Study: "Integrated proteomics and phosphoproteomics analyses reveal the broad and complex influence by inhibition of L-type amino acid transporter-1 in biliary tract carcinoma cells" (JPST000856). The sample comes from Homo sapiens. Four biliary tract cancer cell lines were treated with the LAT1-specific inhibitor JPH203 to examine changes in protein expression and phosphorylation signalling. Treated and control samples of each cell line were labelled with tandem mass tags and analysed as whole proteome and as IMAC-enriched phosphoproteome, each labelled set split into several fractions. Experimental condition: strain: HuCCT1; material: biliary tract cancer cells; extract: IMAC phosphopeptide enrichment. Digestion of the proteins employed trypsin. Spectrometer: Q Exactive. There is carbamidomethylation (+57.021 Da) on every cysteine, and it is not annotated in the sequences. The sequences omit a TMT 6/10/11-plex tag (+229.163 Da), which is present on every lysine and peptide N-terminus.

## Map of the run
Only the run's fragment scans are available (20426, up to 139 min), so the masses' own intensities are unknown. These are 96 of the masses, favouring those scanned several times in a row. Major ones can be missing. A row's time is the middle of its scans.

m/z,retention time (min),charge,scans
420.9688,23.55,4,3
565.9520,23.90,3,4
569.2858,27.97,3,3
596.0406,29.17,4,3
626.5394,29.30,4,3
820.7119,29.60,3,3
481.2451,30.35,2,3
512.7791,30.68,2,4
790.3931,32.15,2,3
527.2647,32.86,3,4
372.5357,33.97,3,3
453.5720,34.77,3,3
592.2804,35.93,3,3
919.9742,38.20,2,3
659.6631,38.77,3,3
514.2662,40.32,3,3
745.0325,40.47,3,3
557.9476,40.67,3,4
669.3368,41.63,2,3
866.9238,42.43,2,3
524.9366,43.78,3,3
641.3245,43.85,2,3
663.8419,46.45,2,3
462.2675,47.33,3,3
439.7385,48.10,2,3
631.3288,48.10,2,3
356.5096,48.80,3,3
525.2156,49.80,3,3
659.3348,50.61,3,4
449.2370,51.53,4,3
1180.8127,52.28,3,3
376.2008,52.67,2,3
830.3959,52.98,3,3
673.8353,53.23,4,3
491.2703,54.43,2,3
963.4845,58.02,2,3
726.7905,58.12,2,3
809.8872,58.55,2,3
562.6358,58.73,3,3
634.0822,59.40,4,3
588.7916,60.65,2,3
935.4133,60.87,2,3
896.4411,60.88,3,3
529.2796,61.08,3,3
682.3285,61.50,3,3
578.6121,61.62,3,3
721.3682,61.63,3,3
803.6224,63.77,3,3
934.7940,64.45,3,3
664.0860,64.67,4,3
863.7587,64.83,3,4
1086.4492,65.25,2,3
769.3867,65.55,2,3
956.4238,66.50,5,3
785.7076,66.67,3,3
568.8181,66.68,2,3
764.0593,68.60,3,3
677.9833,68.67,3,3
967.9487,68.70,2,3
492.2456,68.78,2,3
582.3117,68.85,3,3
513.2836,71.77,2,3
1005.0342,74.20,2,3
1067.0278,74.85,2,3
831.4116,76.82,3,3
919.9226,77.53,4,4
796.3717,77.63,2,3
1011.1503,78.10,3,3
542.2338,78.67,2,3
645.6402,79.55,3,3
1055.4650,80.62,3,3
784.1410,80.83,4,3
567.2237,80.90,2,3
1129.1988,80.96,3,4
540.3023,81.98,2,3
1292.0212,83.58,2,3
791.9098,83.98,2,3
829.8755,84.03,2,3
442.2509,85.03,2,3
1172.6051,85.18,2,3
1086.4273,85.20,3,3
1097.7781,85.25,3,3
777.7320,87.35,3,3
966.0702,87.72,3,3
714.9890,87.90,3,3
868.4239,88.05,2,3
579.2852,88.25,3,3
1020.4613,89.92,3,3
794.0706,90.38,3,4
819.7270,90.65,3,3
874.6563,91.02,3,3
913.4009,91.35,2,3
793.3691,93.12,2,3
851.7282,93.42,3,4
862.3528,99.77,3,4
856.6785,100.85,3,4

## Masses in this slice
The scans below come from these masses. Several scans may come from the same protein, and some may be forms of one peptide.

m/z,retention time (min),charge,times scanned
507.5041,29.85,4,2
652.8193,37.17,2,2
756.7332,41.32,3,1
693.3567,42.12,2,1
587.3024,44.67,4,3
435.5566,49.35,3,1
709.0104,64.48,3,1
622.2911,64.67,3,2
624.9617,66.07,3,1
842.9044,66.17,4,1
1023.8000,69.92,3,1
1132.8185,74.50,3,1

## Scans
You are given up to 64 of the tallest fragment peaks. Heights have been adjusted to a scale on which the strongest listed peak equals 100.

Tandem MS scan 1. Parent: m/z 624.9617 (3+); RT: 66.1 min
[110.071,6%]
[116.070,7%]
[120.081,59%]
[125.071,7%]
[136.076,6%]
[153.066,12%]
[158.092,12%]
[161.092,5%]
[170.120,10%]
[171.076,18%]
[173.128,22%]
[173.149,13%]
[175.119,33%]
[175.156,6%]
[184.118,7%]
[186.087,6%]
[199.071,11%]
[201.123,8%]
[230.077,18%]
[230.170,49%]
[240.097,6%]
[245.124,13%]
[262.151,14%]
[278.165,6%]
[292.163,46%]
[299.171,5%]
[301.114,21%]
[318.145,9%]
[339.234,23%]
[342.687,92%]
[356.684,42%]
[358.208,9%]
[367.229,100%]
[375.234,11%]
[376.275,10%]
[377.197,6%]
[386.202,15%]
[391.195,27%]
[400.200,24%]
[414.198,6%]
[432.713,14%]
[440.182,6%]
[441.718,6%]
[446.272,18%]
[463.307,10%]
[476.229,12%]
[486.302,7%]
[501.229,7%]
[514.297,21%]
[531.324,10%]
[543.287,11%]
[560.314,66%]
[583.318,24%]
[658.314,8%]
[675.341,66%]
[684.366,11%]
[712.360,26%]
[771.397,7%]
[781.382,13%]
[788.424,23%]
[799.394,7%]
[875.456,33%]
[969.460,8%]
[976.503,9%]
Proposed sequence: HFS[Phospho]ESTSIDNALSR
Confidence: 98%
Also possible: none
Source protein: Exophilin-5 (EXPH5, Q8NEV8)
Annotated peaks:
[110.071,6%] imm. H
[116.070,7%] ?
[120.081,59%] imm. F
[125.071,7%] ?
[136.076,6%] ?
[153.066,12%] ?
[158.092,12%] y1-NH3
[161.092,5%] ?
[170.120,10%] ?
[171.076,18%] ?
[173.128,22%] int(SI-CO)
[173.149,13%] ?
[175.119,33%] y1
[175.156,6%] ?
[184.118,7%] b1(2+)
[186.087,6%] int(NA)
[199.071,11%] ?
[201.123,8%] int(SI)
[230.077,18%] int(DN)
[230.170,49%] tag ion
[240.097,6%] ?
[245.124,13%] y2-NH3
[262.151,14%] y2
[278.165,6%] ?
[292.163,46%] b3-H3PO4(2+)
[299.171,5%] int(NAL)
[301.114,21%] int(DNA)
[318.145,9%] ?
[339.234,23%] a1
[342.687,92%] ?
[356.684,42%] b4-H3PO4(2+)
[358.208,9%] y3-NH3
[367.229,100%] b1
[375.234,11%] y3
[376.275,10%] ?
[377.197,6%] ?
[386.202,15%] y7-NH3(2+)
[391.195,27%] ?
[400.200,24%] b5-H3PO4(2+)
[414.198,6%] int(IDNA)
[432.713,14%] ?
[440.182,6%] b5-H2O(2+)
[441.718,6%] ?
[446.272,18%] y4
[463.307,10%] ?
[476.229,12%] ?
[486.302,7%] a2
[501.229,7%] ?
[514.297,21%] b2
[531.324,10%] ?
[543.287,11%] y5-NH3
[560.314,66%] y5
[583.318,24%] b3-H3PO4
[658.314,8%] y6-NH3
[675.341,66%] y6
[684.366,11%] ?
[712.360,26%] b4-H3PO4
[771.397,7%] y7-NH3
[781.382,13%] ?
[788.424,23%] y7
[799.394,7%] b5-H3PO4
[875.456,33%] y8
[969.460,8%] ?
[976.503,9%] y9

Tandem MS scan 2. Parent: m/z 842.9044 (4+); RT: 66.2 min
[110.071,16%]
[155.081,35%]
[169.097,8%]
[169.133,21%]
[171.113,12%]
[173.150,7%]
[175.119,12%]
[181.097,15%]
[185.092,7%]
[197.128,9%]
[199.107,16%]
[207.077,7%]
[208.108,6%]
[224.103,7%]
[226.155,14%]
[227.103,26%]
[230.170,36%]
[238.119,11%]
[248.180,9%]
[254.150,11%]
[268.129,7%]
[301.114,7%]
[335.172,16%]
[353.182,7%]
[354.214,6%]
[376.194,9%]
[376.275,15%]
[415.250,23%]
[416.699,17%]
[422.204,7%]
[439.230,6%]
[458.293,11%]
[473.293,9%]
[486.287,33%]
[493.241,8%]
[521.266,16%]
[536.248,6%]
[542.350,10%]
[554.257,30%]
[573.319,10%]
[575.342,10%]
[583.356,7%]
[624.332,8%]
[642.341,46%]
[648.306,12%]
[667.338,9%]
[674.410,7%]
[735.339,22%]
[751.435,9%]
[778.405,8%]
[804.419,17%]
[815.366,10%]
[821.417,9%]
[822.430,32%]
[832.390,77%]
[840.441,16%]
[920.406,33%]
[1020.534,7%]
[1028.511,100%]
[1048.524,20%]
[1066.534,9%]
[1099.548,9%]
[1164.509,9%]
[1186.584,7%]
Proposed sequence: GQASS[Phospho]PTPEPGVGAGDLPGPTSAPVPSGSQSGGR
Confidence: 85%
Also possible: none
Source protein: Mediator of DNA damage checkpoint protein 1 (MDC1, Q14676)
Annotated peaks:
[110.071,16%] ?
[155.081,35%] int(PG)
[169.097,8%] int(AP)
[169.133,21%] int(PV-CO)
[171.113,12%] int(PT-CO)
[173.150,7%] ?
[175.119,12%] y1
[181.097,15%] int(PT-H2O)
[185.092,7%] int(PS)
[197.128,9%] int(PV)
[199.107,16%] int(PT)
[207.077,7%] ?
[208.108,6%] ?
[224.103,7%] ?
[226.155,14%] ?
[227.103,26%] int(PE)
[230.170,36%] tag ion
[238.119,11%] ?
[248.180,9%] ?
[254.150,11%] int(PGV)
[268.129,7%] ?
[301.114,7%] int(GAGD)
[335.172,16%] ?
[353.182,7%] int(PGPT)
[354.214,6%] ?
[376.194,9%] y4
[376.275,15%] ?
[415.250,23%] b2
[416.699,17%] y9(2+)
[422.204,7%] ?
[439.230,6%] int(PGVGAG)
[458.293,11%] a3
[473.293,9%] ?
[486.287,33%] b3
[493.241,8%] ?
[521.266,16%] ?
[536.248,6%] ?
[542.350,10%] ?
[554.257,30%] ?
[573.319,10%] b4
[575.342,10%] ?
[583.356,7%] ?
[624.332,8%] ?
[642.341,46%] b5-H3PO4
[648.306,12%] y7
[667.338,9%] ?
[674.410,7%] ?
[735.339,22%] y8
[751.435,9%] ?
[778.405,8%] ?
[804.419,17%] ?
[815.366,10%] y9-NH3
[821.417,9%] ?
[822.430,32%] ?
[832.390,77%] y9
[840.441,16%] b7-H3PO4
[920.406,33%] b7-H2O
[1020.534,7%] ?
[1028.511,100%] y11
[1048.524,20%] ?
[1066.534,9%] b9-H3PO4
[1099.548,9%] y12
[1164.509,9%] b9
[1186.584,7%] y13

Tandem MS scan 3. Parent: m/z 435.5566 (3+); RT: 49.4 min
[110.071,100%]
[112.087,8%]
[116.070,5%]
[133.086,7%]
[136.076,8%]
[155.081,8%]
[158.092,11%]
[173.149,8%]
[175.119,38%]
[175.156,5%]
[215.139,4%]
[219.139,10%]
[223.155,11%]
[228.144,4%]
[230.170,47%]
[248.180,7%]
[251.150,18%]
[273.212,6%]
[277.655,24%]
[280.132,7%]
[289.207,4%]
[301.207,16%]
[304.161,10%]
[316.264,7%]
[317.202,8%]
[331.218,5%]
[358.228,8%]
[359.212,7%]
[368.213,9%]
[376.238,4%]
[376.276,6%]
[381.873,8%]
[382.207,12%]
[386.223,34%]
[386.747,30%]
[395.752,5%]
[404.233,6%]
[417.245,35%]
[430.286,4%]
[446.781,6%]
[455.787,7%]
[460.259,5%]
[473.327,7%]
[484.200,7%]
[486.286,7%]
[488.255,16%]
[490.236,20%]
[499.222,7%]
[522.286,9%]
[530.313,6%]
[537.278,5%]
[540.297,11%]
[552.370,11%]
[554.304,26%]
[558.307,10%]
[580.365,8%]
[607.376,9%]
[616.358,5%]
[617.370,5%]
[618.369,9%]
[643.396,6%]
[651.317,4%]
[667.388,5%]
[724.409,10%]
Proposed sequence: SS[Phospho]PGIHLER
Confidence: 95%
Also possible: none
Source protein: Mediator of DNA damage checkpoint protein 1 (MDC1, Q14676)
Annotated peaks:
[110.071,100%] imm. H
[112.087,8%] imm. R-NH3
[116.070,5%] ?
[133.086,7%] ?
[136.076,8%] ?
[155.081,8%] int(PG)
[158.092,11%] y1-NH3
[173.149,8%] ?
[175.119,38%] y1
[175.156,5%] ?
[215.139,4%] ?
[219.139,10%] ?
[223.155,11%] int(IH-CO)
[228.144,4%] ?
[230.170,47%] tag ion
[248.180,7%] ?
[251.150,18%] int(IH)
[273.212,6%] ?
[277.655,24%] y4(2+)
[280.132,7%] ?
[289.207,4%] a1
[301.207,16%] ?
[304.161,10%] y2
[316.264,7%] ?
[317.202,8%] b1
[331.218,5%] ?
[358.228,8%] ?
[359.212,7%] ?
[368.213,9%] ?
[376.238,4%] ?
[376.276,6%] ?
[381.873,8%] ?
[382.207,12%] ?
[386.223,34%] b2-H3PO4
[386.747,30%] ?
[395.752,5%] ?
[404.233,6%] ?
[417.245,35%] y3
[430.286,4%] ?
[446.781,6%] ?
[455.787,7%] ?
[460.259,5%] ?
[473.327,7%] ?
[484.200,7%] b2
[486.286,7%] ?
[488.255,16%] ?
[490.236,20%] ?
[499.222,7%] ?
[522.286,9%] ?
[530.313,6%] ?
[537.278,5%] y4-NH3
[540.297,11%] b4-H3PO4
[552.370,11%] ?
[554.304,26%] y4
[558.307,10%] ?
[580.365,8%] ?
[607.376,9%] ?
[616.358,5%] ?
[617.370,5%] ?
[618.369,9%] ?
[643.396,6%] ?
[651.317,4%] ?
[667.388,5%] y5
[724.409,10%] y6

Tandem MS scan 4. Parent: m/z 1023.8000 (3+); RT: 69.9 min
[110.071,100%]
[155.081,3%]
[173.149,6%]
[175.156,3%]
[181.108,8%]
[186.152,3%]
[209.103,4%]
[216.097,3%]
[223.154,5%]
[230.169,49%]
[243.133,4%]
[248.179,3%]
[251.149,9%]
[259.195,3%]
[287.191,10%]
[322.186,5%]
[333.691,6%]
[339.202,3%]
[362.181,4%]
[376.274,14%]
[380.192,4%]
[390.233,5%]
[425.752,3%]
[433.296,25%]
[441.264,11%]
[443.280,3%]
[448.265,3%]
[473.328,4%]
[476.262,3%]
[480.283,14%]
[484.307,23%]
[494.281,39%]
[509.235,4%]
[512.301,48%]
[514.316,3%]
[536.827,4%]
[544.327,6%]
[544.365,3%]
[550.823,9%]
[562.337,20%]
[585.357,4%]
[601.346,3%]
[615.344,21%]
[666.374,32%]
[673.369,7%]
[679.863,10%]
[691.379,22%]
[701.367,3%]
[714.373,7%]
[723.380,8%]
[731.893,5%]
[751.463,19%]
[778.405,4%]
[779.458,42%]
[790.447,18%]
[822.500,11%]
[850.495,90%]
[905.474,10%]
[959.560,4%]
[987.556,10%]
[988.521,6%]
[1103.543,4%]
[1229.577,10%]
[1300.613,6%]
Proposed sequence: GPGAPGLAHLQ[Deamidated]ES[Phospho]QAGS[Phospho]DTDVEEGK
Confidence: 90%
Also possible: none
Source protein: Mediator of DNA damage checkpoint protein 1 (MDC1, Q14676)
Annotated peaks:
[110.071,100%] imm. H
[155.081,3%] int(PG)
[173.149,6%] ?
[175.156,3%] ?
[181.108,8%] int(AH-CO)
[186.152,3%] ?
[209.103,4%] int(AH)
[216.097,3%] ?
[223.154,5%] int(HL-CO)
[230.169,49%] tag ion
[243.133,4%] int(LQ[Deamidated])
[248.179,3%] ?
[251.149,9%] int(HL)
[259.195,3%] a1
[287.191,10%] b1
[322.186,5%] int(LAH)
[333.691,6%] ?
[339.202,3%] int(APGL)
[362.181,4%] ?
[376.274,14%] y1
[380.192,4%] int(HLQ[Deamidated])
[390.233,5%] ?
[425.752,3%] ?
[433.296,25%] y2
[441.264,11%] b3
[443.280,3%] ?
[448.265,3%] ?
[473.328,4%] ?
[476.262,3%] int(PGLAH)
[480.283,14%] ?
[484.307,23%] a4
[494.281,39%] b9(2+)
[509.235,4%] int(HLQ[Deamidated]E)
[512.301,48%] b4
[514.316,3%] ?
[536.827,4%] ?
[544.327,6%] y3-H2O
[544.365,3%] ?
[550.823,9%] b10(2+)
[562.337,20%] y3
[585.357,4%] ?
[601.346,3%] ?
[615.344,21%] b11(2+)
[666.374,32%] b6
[673.369,7%] y4-H2O
[679.863,10%] b12(2+)
[691.379,22%] y4
[701.367,3%] ?
[714.373,7%] b13-H3PO4(2+)
[723.380,8%] ?
[731.893,5%] ?
[751.463,19%] a7
[778.405,4%] b14-H3PO4(2+)
[779.458,42%] b7
[790.447,18%] y5
[822.500,11%] a8
[850.495,90%] b8
[905.474,10%] y6
[959.560,4%] a9
[987.556,10%] b9
[988.521,6%] y7-H2O
[1103.543,4%] y8-H2O
[1229.577,10%] ?
[1300.613,6%] ?

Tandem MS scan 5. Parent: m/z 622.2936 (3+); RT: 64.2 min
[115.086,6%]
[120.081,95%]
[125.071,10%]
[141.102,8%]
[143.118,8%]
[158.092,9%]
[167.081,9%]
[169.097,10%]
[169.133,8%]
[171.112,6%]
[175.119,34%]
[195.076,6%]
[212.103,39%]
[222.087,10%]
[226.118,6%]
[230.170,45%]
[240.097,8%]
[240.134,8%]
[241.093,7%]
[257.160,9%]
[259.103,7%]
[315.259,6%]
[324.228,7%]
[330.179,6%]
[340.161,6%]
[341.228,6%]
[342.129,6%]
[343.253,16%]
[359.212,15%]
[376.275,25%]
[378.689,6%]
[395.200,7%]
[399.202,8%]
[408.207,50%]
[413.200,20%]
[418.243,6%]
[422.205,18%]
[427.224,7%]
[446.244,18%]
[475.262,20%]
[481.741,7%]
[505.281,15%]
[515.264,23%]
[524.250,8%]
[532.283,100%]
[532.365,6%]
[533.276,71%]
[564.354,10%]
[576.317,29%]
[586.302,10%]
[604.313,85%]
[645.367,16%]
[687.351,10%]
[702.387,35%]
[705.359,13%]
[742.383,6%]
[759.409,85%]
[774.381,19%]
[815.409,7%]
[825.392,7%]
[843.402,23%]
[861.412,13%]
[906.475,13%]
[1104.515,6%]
Proposed sequence: Q[Deamidated]SSAT[Phospho]SSFGGLGGGSVR
Confidence: 90%
Also possible: none
Source protein: Keratin, type I cytoskeletal 19 (KRT19, P08727) (or a close relative)
Annotated peaks:
[115.086,6%] ?
[120.081,95%] imm. F
[125.071,10%] ?
[141.102,8%] ?
[143.118,8%] int(GL-CO)
[158.092,9%] y1-NH3
[167.081,9%] ?
[169.097,10%] ?
[169.133,8%] ?
[171.112,6%] int(GL)
[175.119,34%] y1
[195.076,6%] ?
[212.103,39%] ?
[222.087,10%] ?
[226.118,6%] ?
[230.170,45%] tag ion
[240.097,8%] ?
[240.134,8%] ?
[241.093,7%] ?
[257.160,9%] y2-NH3
[259.103,7%] int(GGGS)
[315.259,6%] ?
[324.228,7%] ?
[330.179,6%] ?
[340.161,6%] ?
[341.228,6%] ?
[342.129,6%] ?
[343.253,16%] ?
[359.212,15%] b1
[376.275,25%] ?
[378.689,6%] ?
[395.200,7%] ?
[399.202,8%] ?
[408.207,50%] ?
[413.200,20%] ?
[418.243,6%] y4
[422.205,18%] ?
[427.224,7%] ?
[446.244,18%] b2
[475.262,20%] y5
[481.741,7%] ?
[505.281,15%] a3
[515.264,23%] b3-H2O
[524.250,8%] ?
[532.283,100%] y6
[532.365,6%] ?
[533.276,71%] b3
[564.354,10%] ?
[576.317,29%] a4
[586.302,10%] b4-H2O
[604.313,85%] b4
[645.367,16%] y7
[687.351,10%] b5-H3PO4
[702.387,35%] y8
[705.359,13%] ?
[742.383,6%] y9-NH3
[759.409,85%] y9
[774.381,19%] b6-H3PO4
[815.409,7%] ?
[825.392,7%] ?
[843.402,23%] ?
[861.412,13%] b7-H3PO4
[906.475,13%] y10
[1104.515,6%] ?

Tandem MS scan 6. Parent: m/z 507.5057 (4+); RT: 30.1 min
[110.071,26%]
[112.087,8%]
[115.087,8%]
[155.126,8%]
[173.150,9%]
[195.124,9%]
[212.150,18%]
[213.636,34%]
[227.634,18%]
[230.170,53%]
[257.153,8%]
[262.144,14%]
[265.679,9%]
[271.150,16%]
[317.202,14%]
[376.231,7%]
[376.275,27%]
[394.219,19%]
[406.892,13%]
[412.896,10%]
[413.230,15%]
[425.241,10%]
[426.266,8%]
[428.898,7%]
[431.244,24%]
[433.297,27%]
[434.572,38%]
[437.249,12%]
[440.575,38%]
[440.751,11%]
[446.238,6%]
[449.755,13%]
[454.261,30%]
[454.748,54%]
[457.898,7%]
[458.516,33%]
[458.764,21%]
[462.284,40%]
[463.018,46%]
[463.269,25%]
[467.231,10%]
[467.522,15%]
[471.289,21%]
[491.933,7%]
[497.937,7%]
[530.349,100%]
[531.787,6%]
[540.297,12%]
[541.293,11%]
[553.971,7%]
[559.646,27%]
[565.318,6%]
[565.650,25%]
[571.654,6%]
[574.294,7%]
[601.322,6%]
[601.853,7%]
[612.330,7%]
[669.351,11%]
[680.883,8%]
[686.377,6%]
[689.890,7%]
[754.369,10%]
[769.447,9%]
Proposed sequence: SHSAGRT[Phospho]PGRT[Phospho]PGK
Confidence: 99%
Also possible: none
Source protein: Cell division cycle protein 20 homolog (CDC20, Q12834)
Annotated peaks:
[110.071,26%] imm. H
[112.087,8%] imm. R-NH3
[115.087,8%] ?
[155.126,8%] ?
[173.150,9%] ?
[195.124,9%] ?
[212.150,18%] ?
[213.636,34%] ?
[227.634,18%] b2(2+)
[230.170,53%] tag ion
[257.153,8%] ?
[262.144,14%] b3-H2O(2+)
[265.679,9%] y3(2+)
[271.150,16%] b3(2+)
[317.202,14%] b1
[376.231,7%] ?
[376.275,27%] y1
[394.219,19%] ?
[406.892,13%] ?
[412.896,10%] ?
[413.230,15%] b6(2+)
[425.241,10%] ?
[426.266,8%] a2
[428.898,7%] ?
[431.244,24%] ?
[433.297,27%] y2
[434.572,38%] ?
[437.249,12%] ?
[440.575,38%] ?
[440.751,11%] ?
[446.238,6%] ?
[449.755,13%] ?
[454.261,30%] b2
[454.748,54%] b7-H3PO4(2+)
[457.898,7%] ?
[458.516,33%] ?
[458.764,21%] ?
[462.284,40%] y7-H3PO4(2+)
[463.018,46%] ?
[463.269,25%] ?
[467.231,10%] ?
[467.522,15%] ?
[471.289,21%] ?
[491.933,7%] ?
[497.937,7%] ?
[530.349,100%] y3
[531.787,6%] b9-H3PO4(2+)
[540.297,12%] ?
[541.293,11%] b3
[553.971,7%] ?
[559.646,27%] ?
[565.318,6%] ?
[565.650,25%] ?
[571.654,6%] ?
[574.294,7%] ?
[601.322,6%] ?
[601.853,7%] ?
[612.330,7%] b4
[669.351,11%] b5
[680.883,8%] ?
[686.377,6%] ?
[689.890,7%] ?
[754.369,10%] ?
[769.447,9%] ?

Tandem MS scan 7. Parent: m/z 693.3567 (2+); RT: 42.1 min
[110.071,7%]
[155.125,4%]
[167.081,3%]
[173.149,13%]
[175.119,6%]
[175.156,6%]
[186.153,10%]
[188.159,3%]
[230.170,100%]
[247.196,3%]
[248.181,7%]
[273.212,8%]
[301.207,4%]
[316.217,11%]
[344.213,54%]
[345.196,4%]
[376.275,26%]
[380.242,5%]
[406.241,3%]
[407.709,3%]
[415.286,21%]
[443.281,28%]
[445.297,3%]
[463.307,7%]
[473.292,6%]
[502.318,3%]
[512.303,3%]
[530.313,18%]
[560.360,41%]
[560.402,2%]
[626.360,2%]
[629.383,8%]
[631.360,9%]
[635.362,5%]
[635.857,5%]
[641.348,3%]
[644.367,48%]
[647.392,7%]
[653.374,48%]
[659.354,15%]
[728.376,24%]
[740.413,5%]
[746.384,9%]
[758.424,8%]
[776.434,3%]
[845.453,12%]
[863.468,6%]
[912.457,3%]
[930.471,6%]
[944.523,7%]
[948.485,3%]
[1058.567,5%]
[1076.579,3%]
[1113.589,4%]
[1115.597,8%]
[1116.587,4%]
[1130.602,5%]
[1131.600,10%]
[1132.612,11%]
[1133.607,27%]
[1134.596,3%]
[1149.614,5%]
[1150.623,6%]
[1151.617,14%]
Proposed sequence: NVSES[Phospho]PSK
Confidence: 98%
Also possible: none
Source protein: Exophilin-5 (EXPH5, Q8NEV8)
Annotated peaks:
[110.071,7%] ?
[155.125,4%] ?
[167.081,3%] ?
[173.149,13%] ?
[175.119,6%] ?
[175.156,6%] ?
[186.153,10%] ?
[188.159,3%] ?
[230.170,100%] tag ion
[247.196,3%] ?
[248.181,7%] ?
[273.212,8%] ?
[301.207,4%] ?
[316.217,11%] a1
[344.213,54%] b1
[345.196,4%] ?
[376.275,26%] y1
[380.242,5%] ?
[406.241,3%] ?
[407.709,3%] ?
[415.286,21%] a2
[443.281,28%] b2
[445.297,3%] y2-H2O
[463.307,7%] y2
[473.292,6%] ?
[502.318,3%] a3
[512.303,3%] b3-H2O
[530.313,18%] b3
[560.360,41%] y3
[560.402,2%] ?
[626.360,2%] ?
[629.383,8%] y4-H3PO4
[631.360,9%] a4
[635.362,5%] ?
[635.857,5%] ?
[641.348,3%] b4-H2O
[644.367,48%] parent-H3PO4(2+)
[647.392,7%] ?
[653.374,48%] ?
[659.354,15%] b4
[728.376,24%] b5-H3PO4
[740.413,5%] ?
[746.384,9%] ?
[758.424,8%] y5-H3PO4
[776.434,3%] ?
[845.453,12%] y6-H3PO4
[863.468,6%] ?
[912.457,3%] b7-H3PO4
[930.471,6%] ?
[944.523,7%] y7-H3PO4
[948.485,3%] ?
[1058.567,5%] ?
[1076.579,3%] ?
[1113.589,4%] ?
[1115.597,8%] ?
[1116.587,4%] ?
[1130.602,5%] ?
[1131.600,10%] ?
[1132.612,11%] ?
[1133.607,27%] ?
[1134.596,3%] ?
[1149.614,5%] ?
[1150.623,6%] ?
[1151.617,14%] ?

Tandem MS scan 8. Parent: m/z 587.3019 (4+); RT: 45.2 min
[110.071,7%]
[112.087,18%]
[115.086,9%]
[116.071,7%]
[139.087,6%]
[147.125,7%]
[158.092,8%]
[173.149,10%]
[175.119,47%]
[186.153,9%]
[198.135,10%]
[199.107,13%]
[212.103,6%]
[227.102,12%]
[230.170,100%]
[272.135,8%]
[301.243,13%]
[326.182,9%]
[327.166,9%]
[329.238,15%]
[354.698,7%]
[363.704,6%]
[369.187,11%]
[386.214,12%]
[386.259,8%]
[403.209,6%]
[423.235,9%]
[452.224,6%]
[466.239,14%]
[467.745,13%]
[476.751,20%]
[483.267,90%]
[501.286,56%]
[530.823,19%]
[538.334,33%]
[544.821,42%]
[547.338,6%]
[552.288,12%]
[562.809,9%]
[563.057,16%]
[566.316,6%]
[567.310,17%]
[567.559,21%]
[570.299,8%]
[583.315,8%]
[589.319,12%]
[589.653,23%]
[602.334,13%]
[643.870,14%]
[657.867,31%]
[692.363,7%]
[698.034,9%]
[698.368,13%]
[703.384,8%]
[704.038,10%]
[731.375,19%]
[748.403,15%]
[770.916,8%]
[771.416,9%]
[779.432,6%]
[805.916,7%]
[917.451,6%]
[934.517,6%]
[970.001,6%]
Proposed sequence: VGDTEKPEPERS[Phospho]PPNR
Confidence: 99%
Also possible: none
Source protein: Splicing factor C9orf78 (C9orf78, Q9NZ63)
Annotated peaks:
[110.071,7%] ?
[112.087,18%] imm. R-NH3
[115.086,9%] ?
[116.071,7%] ?
[139.087,6%] ?
[147.125,7%] ?
[158.092,8%] y1-NH3
[173.149,10%] ?
[175.119,47%] y1
[186.153,9%] ?
[198.135,10%] ?
[199.107,13%] int(PE-CO)
[212.103,6%] int(PN)
[227.102,12%] int(PE)
[230.170,100%] tag ion
[272.135,8%] y2-NH3
[301.243,13%] a1
[326.182,9%] ?
[327.166,9%] ?
[329.238,15%] b1
[354.698,7%] y6-H3PO4(2+)
[363.704,6%] ?
[369.187,11%] y3-NH3
[386.214,12%] y3
[386.259,8%] b2
[403.209,6%] ?
[423.235,9%] ?
[452.224,6%] ?
[466.239,14%] y4-NH3
[467.745,13%] y8-H3PO4(2+)
[476.751,20%] ?
[483.267,90%] y4
[501.286,56%] b3
[530.823,19%] ?
[538.334,33%] ?
[544.821,42%] b6(2+)
[547.338,6%] ?
[552.288,12%] y5-H3PO4
[562.809,9%] parent-H3PO4(4+)
[563.057,16%] parent-H3PO4(4+)+i
[566.316,6%] b11(3+)
[567.310,17%] ?
[567.559,21%] ?
[570.299,8%] ?
[583.315,8%] ?
[589.319,12%] ?
[589.653,23%] ?
[602.334,13%] b4
[643.870,14%] ?
[657.867,31%] b8(2+)
[692.363,7%] ?
[698.034,9%] ?
[698.368,13%] ?
[703.384,8%] a5
[704.038,10%] ?
[731.375,19%] b5
[748.403,15%] ?
[770.916,8%] b10(2+)
[771.416,9%] b10(2+)+i
[779.432,6%] ?
[805.916,7%] ?
[917.451,6%] ?
[934.517,6%] ?
[970.001,6%] ?

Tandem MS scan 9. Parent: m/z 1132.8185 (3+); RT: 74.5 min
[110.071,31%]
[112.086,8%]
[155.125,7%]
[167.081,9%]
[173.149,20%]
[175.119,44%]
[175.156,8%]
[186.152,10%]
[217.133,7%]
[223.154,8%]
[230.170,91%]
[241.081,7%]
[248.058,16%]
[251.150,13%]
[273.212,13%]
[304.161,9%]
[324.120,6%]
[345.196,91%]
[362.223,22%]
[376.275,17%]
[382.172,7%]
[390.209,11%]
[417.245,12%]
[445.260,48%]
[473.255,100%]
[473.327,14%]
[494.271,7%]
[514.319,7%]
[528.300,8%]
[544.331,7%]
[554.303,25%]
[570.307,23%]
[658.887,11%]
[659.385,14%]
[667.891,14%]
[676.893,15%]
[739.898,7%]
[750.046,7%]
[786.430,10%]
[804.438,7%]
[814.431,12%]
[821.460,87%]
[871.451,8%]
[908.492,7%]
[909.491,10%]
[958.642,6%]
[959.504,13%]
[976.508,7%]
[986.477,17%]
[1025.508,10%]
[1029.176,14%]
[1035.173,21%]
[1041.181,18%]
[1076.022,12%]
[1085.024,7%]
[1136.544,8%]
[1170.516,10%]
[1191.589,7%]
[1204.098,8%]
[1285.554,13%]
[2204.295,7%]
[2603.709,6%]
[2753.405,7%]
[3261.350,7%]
Against scan 3, the neutral mass is about 2091.79 Da heavier. The peaks in common include scan 3's y1, y2, y3 and y4.
Proposed sequence: DQPPFGDS[Phospho]DDS[Phospho]VEADKS[Phospho]SPGIHLER
Confidence: 80%
Also possible: DQPPFGDS[Phospho]DDS[Phospho]VEADKSS[Phospho]PGIHLER [15%]
Source protein: Mediator of DNA damage checkpoint protein 1 (MDC1, Q14676)
Annotated peaks, taking the likeliest candidate:
[110.071,31%] imm. H
[112.086,8%] imm. R-NH3
[155.125,7%] ?
[167.081,9%] ?
[173.149,20%] ?
[175.119,44%] y1
[175.156,8%] ?
[186.152,10%] ?
[217.133,7%] ?
[223.154,8%] int(IH-CO)
[230.170,91%] tag ion
[241.081,7%] ?
[248.058,16%] ?
[251.150,13%] int(IH)
[273.212,13%] ?
[304.161,9%] y2
[324.120,6%] ?
[345.196,91%] b1
[362.223,22%] ?
[376.275,17%] ?
[382.172,7%] ?
[390.209,11%] ?
[417.245,12%] y3
[445.260,48%] a2
[473.255,100%] b2
[473.327,14%] ?
[494.271,7%] ?
[514.319,7%] ?
[528.300,8%] ?
[544.331,7%] int(ADK)
[554.303,25%] y4
[570.307,23%] b3
[658.887,11%] ?
[659.385,14%] ?
[667.891,14%] y10-H3PO4(2+)
[676.893,15%] ?
[739.898,7%] ?
[750.046,7%] ?
[786.430,10%] a5
[804.438,7%] y7-NH3
[814.431,12%] b5
[821.460,87%] y7
[871.451,8%] b6
[908.492,7%] y8
[909.491,10%] ?
[958.642,6%] ?
[959.504,13%] ?
[976.508,7%] ?
[986.477,17%] b7
[1025.508,10%] ?
[1029.176,14%] ?
[1035.173,21%] ?
[1041.181,18%] ?
[1076.022,12%] ?
[1085.024,7%] ?
[1136.544,8%] ?
[1170.516,10%] b9-H3PO4
[1191.589,7%] ?
[1204.098,8%] ?
[1285.554,13%] b10-H3PO4
[2204.295,7%] ?
[2603.709,6%] ?
[2753.405,7%] ?
[3261.350,7%] ?

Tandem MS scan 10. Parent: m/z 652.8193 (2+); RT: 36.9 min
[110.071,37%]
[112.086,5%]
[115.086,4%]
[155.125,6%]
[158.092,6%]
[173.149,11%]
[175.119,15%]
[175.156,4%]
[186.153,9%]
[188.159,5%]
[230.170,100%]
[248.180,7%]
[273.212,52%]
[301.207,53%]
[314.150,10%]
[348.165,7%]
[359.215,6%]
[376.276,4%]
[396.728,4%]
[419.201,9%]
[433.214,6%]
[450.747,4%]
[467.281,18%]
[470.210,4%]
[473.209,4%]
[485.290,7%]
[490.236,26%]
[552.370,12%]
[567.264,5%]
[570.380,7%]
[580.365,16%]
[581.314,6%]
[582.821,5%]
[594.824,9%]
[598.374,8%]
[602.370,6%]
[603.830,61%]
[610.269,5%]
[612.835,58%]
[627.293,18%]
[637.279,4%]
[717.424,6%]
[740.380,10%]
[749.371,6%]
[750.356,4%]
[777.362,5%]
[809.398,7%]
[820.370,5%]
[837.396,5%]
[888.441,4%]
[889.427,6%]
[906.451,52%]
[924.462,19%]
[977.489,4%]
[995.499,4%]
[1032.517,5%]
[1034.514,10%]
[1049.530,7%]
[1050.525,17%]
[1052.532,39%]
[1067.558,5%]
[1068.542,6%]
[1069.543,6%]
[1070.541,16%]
Proposed sequence: APS[Phospho]IHGGSGGR
Confidence: 99%
Also possible: none
Source protein: Keratin, type I cytoskeletal 19 (KRT19, P08727) (or a close relative)
Annotated peaks:
[110.071,37%] imm. H
[112.086,5%] imm. R-NH3
[115.086,4%] ?
[155.125,6%] ?
[158.092,6%] y1-NH3
[173.149,11%] ?
[175.119,15%] y1
[175.156,4%] ?
[186.153,9%] ?
[188.159,5%] ?
[230.170,100%] tag ion
[248.180,7%] ?
[273.212,52%] a1
[301.207,53%] b1
[314.150,10%] y7(2+)
[348.165,7%] ?
[359.215,6%] b5-H3PO4(2+)
[376.276,4%] ?
[396.728,4%] ?
[419.201,9%] ?
[433.214,6%] y5
[450.747,4%] ?
[467.281,18%] b3-H3PO4
[470.210,4%] ?
[473.209,4%] y6-NH3
[485.290,7%] ?
[490.236,26%] y6
[552.370,12%] ?
[567.264,5%] ?
[570.380,7%] ?
[580.365,16%] b4-H3PO4
[581.314,6%] ?
[582.821,5%] ?
[594.824,9%] ?
[598.374,8%] ?
[602.370,6%] ?
[603.830,61%] parent-H3PO4(2+)
[610.269,5%] y7-NH3
[612.835,58%] ?
[627.293,18%] y7
[637.279,4%] ?
[717.424,6%] b5-H3PO4
[740.380,10%] y8
[749.371,6%] ?
[750.356,4%] ?
[777.362,5%] ?
[809.398,7%] y9-H3PO4
[820.370,5%] ?
[837.396,5%] ?
[888.441,4%] ?
[889.427,6%] ?
[906.451,52%] y10-H3PO4
[924.462,19%] ?
[977.489,4%] ?
[995.499,4%] ?
[1032.517,5%] ?
[1034.514,10%] ?
[1049.530,7%] ?
[1050.525,17%] ?
[1052.532,39%] ?
[1067.558,5%] ?
[1068.542,6%] ?
[1069.543,6%] ?
[1070.541,16%] ?

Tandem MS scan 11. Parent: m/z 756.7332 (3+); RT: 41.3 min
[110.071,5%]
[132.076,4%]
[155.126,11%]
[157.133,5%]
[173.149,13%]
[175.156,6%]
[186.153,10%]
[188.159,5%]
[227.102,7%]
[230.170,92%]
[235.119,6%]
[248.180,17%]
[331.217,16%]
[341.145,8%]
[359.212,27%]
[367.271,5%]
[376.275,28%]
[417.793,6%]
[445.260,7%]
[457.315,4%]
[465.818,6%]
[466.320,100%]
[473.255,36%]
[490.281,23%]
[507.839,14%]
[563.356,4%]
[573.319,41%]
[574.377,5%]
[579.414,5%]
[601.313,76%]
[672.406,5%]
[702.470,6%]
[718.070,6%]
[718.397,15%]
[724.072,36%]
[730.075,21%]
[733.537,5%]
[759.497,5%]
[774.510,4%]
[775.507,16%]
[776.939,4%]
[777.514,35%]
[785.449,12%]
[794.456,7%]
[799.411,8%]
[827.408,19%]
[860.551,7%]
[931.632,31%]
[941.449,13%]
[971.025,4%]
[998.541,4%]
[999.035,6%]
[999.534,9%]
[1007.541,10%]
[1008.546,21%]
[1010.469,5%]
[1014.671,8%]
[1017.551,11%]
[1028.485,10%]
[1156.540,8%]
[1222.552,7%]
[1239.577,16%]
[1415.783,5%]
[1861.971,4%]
Proposed sequence: ENQPENSQT[Phospho]PTKK
Confidence: 99%
Also possible: none
Source protein: Cell division cycle protein 20 homolog (CDC20, Q12834)
Annotated peaks:
[110.071,5%] ?
[132.076,4%] ?
[155.126,11%] ?
[157.133,5%] ?
[173.149,13%] ?
[175.156,6%] ?
[186.153,10%] ?
[188.159,5%] ?
[227.102,7%] int(PE)
[230.170,92%] tag ion
[235.119,6%] ?
[248.180,17%] ?
[331.217,16%] a1
[341.145,8%] int(PEN)
[359.212,27%] b1
[367.271,5%] y2(2+)
[376.275,28%] y1
[417.793,6%] y3(2+)
[445.260,7%] a2
[457.315,4%] y4-H2O(2+)
[465.818,6%] ?
[466.320,100%] y4(2+)
[473.255,36%] b2
[490.281,23%] ?
[507.839,14%] y5-H3PO4(2+)
[563.356,4%] ?
[573.319,41%] a3
[574.377,5%] ?
[579.414,5%] ?
[601.313,76%] b3
[672.406,5%] y8-H3PO4(2+)
[702.470,6%] ?
[718.070,6%] ?
[718.397,15%] ?
[724.072,36%] parent-H3PO4(3+)
[730.075,21%] ?
[733.537,5%] y2
[759.497,5%] ?
[774.510,4%] ?
[775.507,16%] ?
[776.939,4%] ?
[777.514,35%] ?
[785.449,12%] y10-H3PO4(2+)
[794.456,7%] ?
[799.411,8%] a5
[827.408,19%] b5
[860.551,7%] ?
[931.632,31%] y4
[941.449,13%] b6
[971.025,4%] ?
[998.541,4%] ?
[999.035,6%] ?
[999.534,9%] ?
[1007.541,10%] ?
[1008.546,21%] ?
[1010.469,5%] b7-H2O
[1014.671,8%] y5-H3PO4
[1017.551,11%] ?
[1028.485,10%] b7
[1156.540,8%] b8
[1222.552,7%] ?
[1239.577,16%] b9-H3PO4
[1415.783,5%] ?
[1861.971,4%] ?

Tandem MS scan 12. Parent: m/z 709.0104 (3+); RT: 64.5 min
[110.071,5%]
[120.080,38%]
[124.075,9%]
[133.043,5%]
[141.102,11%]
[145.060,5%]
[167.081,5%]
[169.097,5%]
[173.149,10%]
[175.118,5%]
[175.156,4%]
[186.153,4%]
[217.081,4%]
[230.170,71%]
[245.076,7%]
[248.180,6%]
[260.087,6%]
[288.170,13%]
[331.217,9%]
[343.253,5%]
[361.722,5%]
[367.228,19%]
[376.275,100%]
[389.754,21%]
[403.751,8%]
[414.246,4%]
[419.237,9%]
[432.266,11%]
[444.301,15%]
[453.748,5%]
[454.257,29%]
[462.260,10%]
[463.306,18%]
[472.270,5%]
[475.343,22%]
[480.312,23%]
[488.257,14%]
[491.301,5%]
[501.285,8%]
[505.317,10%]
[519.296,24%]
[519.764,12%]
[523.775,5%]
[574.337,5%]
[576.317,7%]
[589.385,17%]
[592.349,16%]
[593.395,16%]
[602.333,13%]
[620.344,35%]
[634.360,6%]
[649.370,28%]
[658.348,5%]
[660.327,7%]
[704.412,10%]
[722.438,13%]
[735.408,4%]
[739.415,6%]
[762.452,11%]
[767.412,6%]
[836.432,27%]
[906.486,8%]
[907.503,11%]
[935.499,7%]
Proposed sequence: TTSTFS[Phospho]VSGDEDNVK
Confidence: 85%
Also possible: TTSTFSVS[Phospho]GDEDNVK [10%]
Source protein: Exophilin-5 (EXPH5, Q8NEV8)
Annotated peaks, taking the likeliest candidate:
[110.071,5%] ?
[120.080,38%] imm. F
[124.075,9%] ?
[133.043,5%] ?
[141.102,11%] ?
[145.060,5%] ?
[167.081,5%] ?
[169.097,5%] ?
[173.149,10%] ?
[175.118,5%] ?
[175.156,4%] ?
[186.153,4%] ?
[217.081,4%] ?
[230.170,71%] tag ion
[245.076,7%] ?
[248.180,6%] ?
[260.087,6%] int(SGD)
[288.170,13%] ?
[331.217,9%] b1
[343.253,5%] ?
[361.722,5%] ?
[367.228,19%] ?
[376.275,100%] y1
[389.754,21%] ?
[403.751,8%] ?
[414.246,4%] ?
[419.237,9%] ?
[432.266,11%] b2
[444.301,15%] ?
[453.748,5%] ?
[454.257,29%] ?
[462.260,10%] ?
[463.306,18%] ?
[472.270,5%] ?
[475.343,22%] y2
[480.312,23%] ?
[488.257,14%] ?
[491.301,5%] a3
[501.285,8%] b3-H2O
[505.317,10%] ?
[519.296,24%] b3
[519.764,12%] ?
[523.775,5%] ?
[574.337,5%] ?
[576.317,7%] ?
[589.385,17%] y3
[592.349,16%] a4
[593.395,16%] ?
[602.333,13%] b4-H2O
[620.344,35%] b4
[634.360,6%] ?
[649.370,28%] ?
[658.348,5%] ?
[660.327,7%] ?
[704.412,10%] y4
[722.438,13%] ?
[735.408,4%] ?
[739.415,6%] a5
[762.452,11%] ?
[767.412,6%] b5
[836.432,27%] b6-H3PO4
[906.486,8%] ?
[907.503,11%] ?
[935.499,7%] b7-H3PO4

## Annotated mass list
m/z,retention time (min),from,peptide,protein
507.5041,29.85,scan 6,SHSAGRT[Phospho]PGRT[Phospho]PGK,CDC20
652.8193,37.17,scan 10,APS[Phospho]IHGGSGGR,KRT19 (or a close relative)
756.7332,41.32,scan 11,ENQPENSQT[Phospho]PTKK,CDC20
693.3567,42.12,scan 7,NVSES[Phospho]PSK,EXPH5
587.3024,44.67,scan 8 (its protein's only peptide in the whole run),VGDTEKPEPERS[Phospho]PPNR,C9orf78 (rests on one peptide)
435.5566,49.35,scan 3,SS[Phospho]PGIHLER,MDC1
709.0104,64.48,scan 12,TTSTFS[Phospho]VSGDEDNVK (site uncertain),EXPH5
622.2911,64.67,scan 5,Q[Deamidated]SSAT[Phospho]SSFGGLGGGSVR,KRT19 (or a close relative)
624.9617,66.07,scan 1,HFS[Phospho]ESTSIDNALSR,EXPH5
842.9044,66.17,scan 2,GQASS[Phospho]PTPEPGVGAGDLPGPTSAPVPSGSQSGGR,MDC1
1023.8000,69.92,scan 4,GPGAPGLAHLQ[Deamidated]ES[Phospho]QAGS[Phospho]DTDVEEGK,MDC1
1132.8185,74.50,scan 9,DQPPFGDS[Phospho]DDS[Phospho]VEADKS[Phospho]SPGIHLER (site uncertain),MDC1

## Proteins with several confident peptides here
- Scans 1, 7 and 12: 3 peptides of Exophilin-5 (EXPH5, Q8NEV8). These scans cover residues 1231-1245, 1705-1712 and 1819-1832 of its 1989 residues.
- Scans 2, 3, 4 and 9: 4 peptides of Mediator of DNA damage checkpoint protein 1 (MDC1, Q14676). These scans cover residues 360-384, 488-512 and 960-993 of its 2089 residues.
- Scans 5 and 10: 2 peptides of Keratin, type I cytoskeletal 19 (KRT19, P08727). These scans cover residues 8-24 and 33-43 of its 400 residues.
- Scans 6 and 11: 2 peptides of Cell division cycle protein 20 homolog (CDC20, Q12834). These scans cover residues 49-62 and 98-110 of its 499 residues.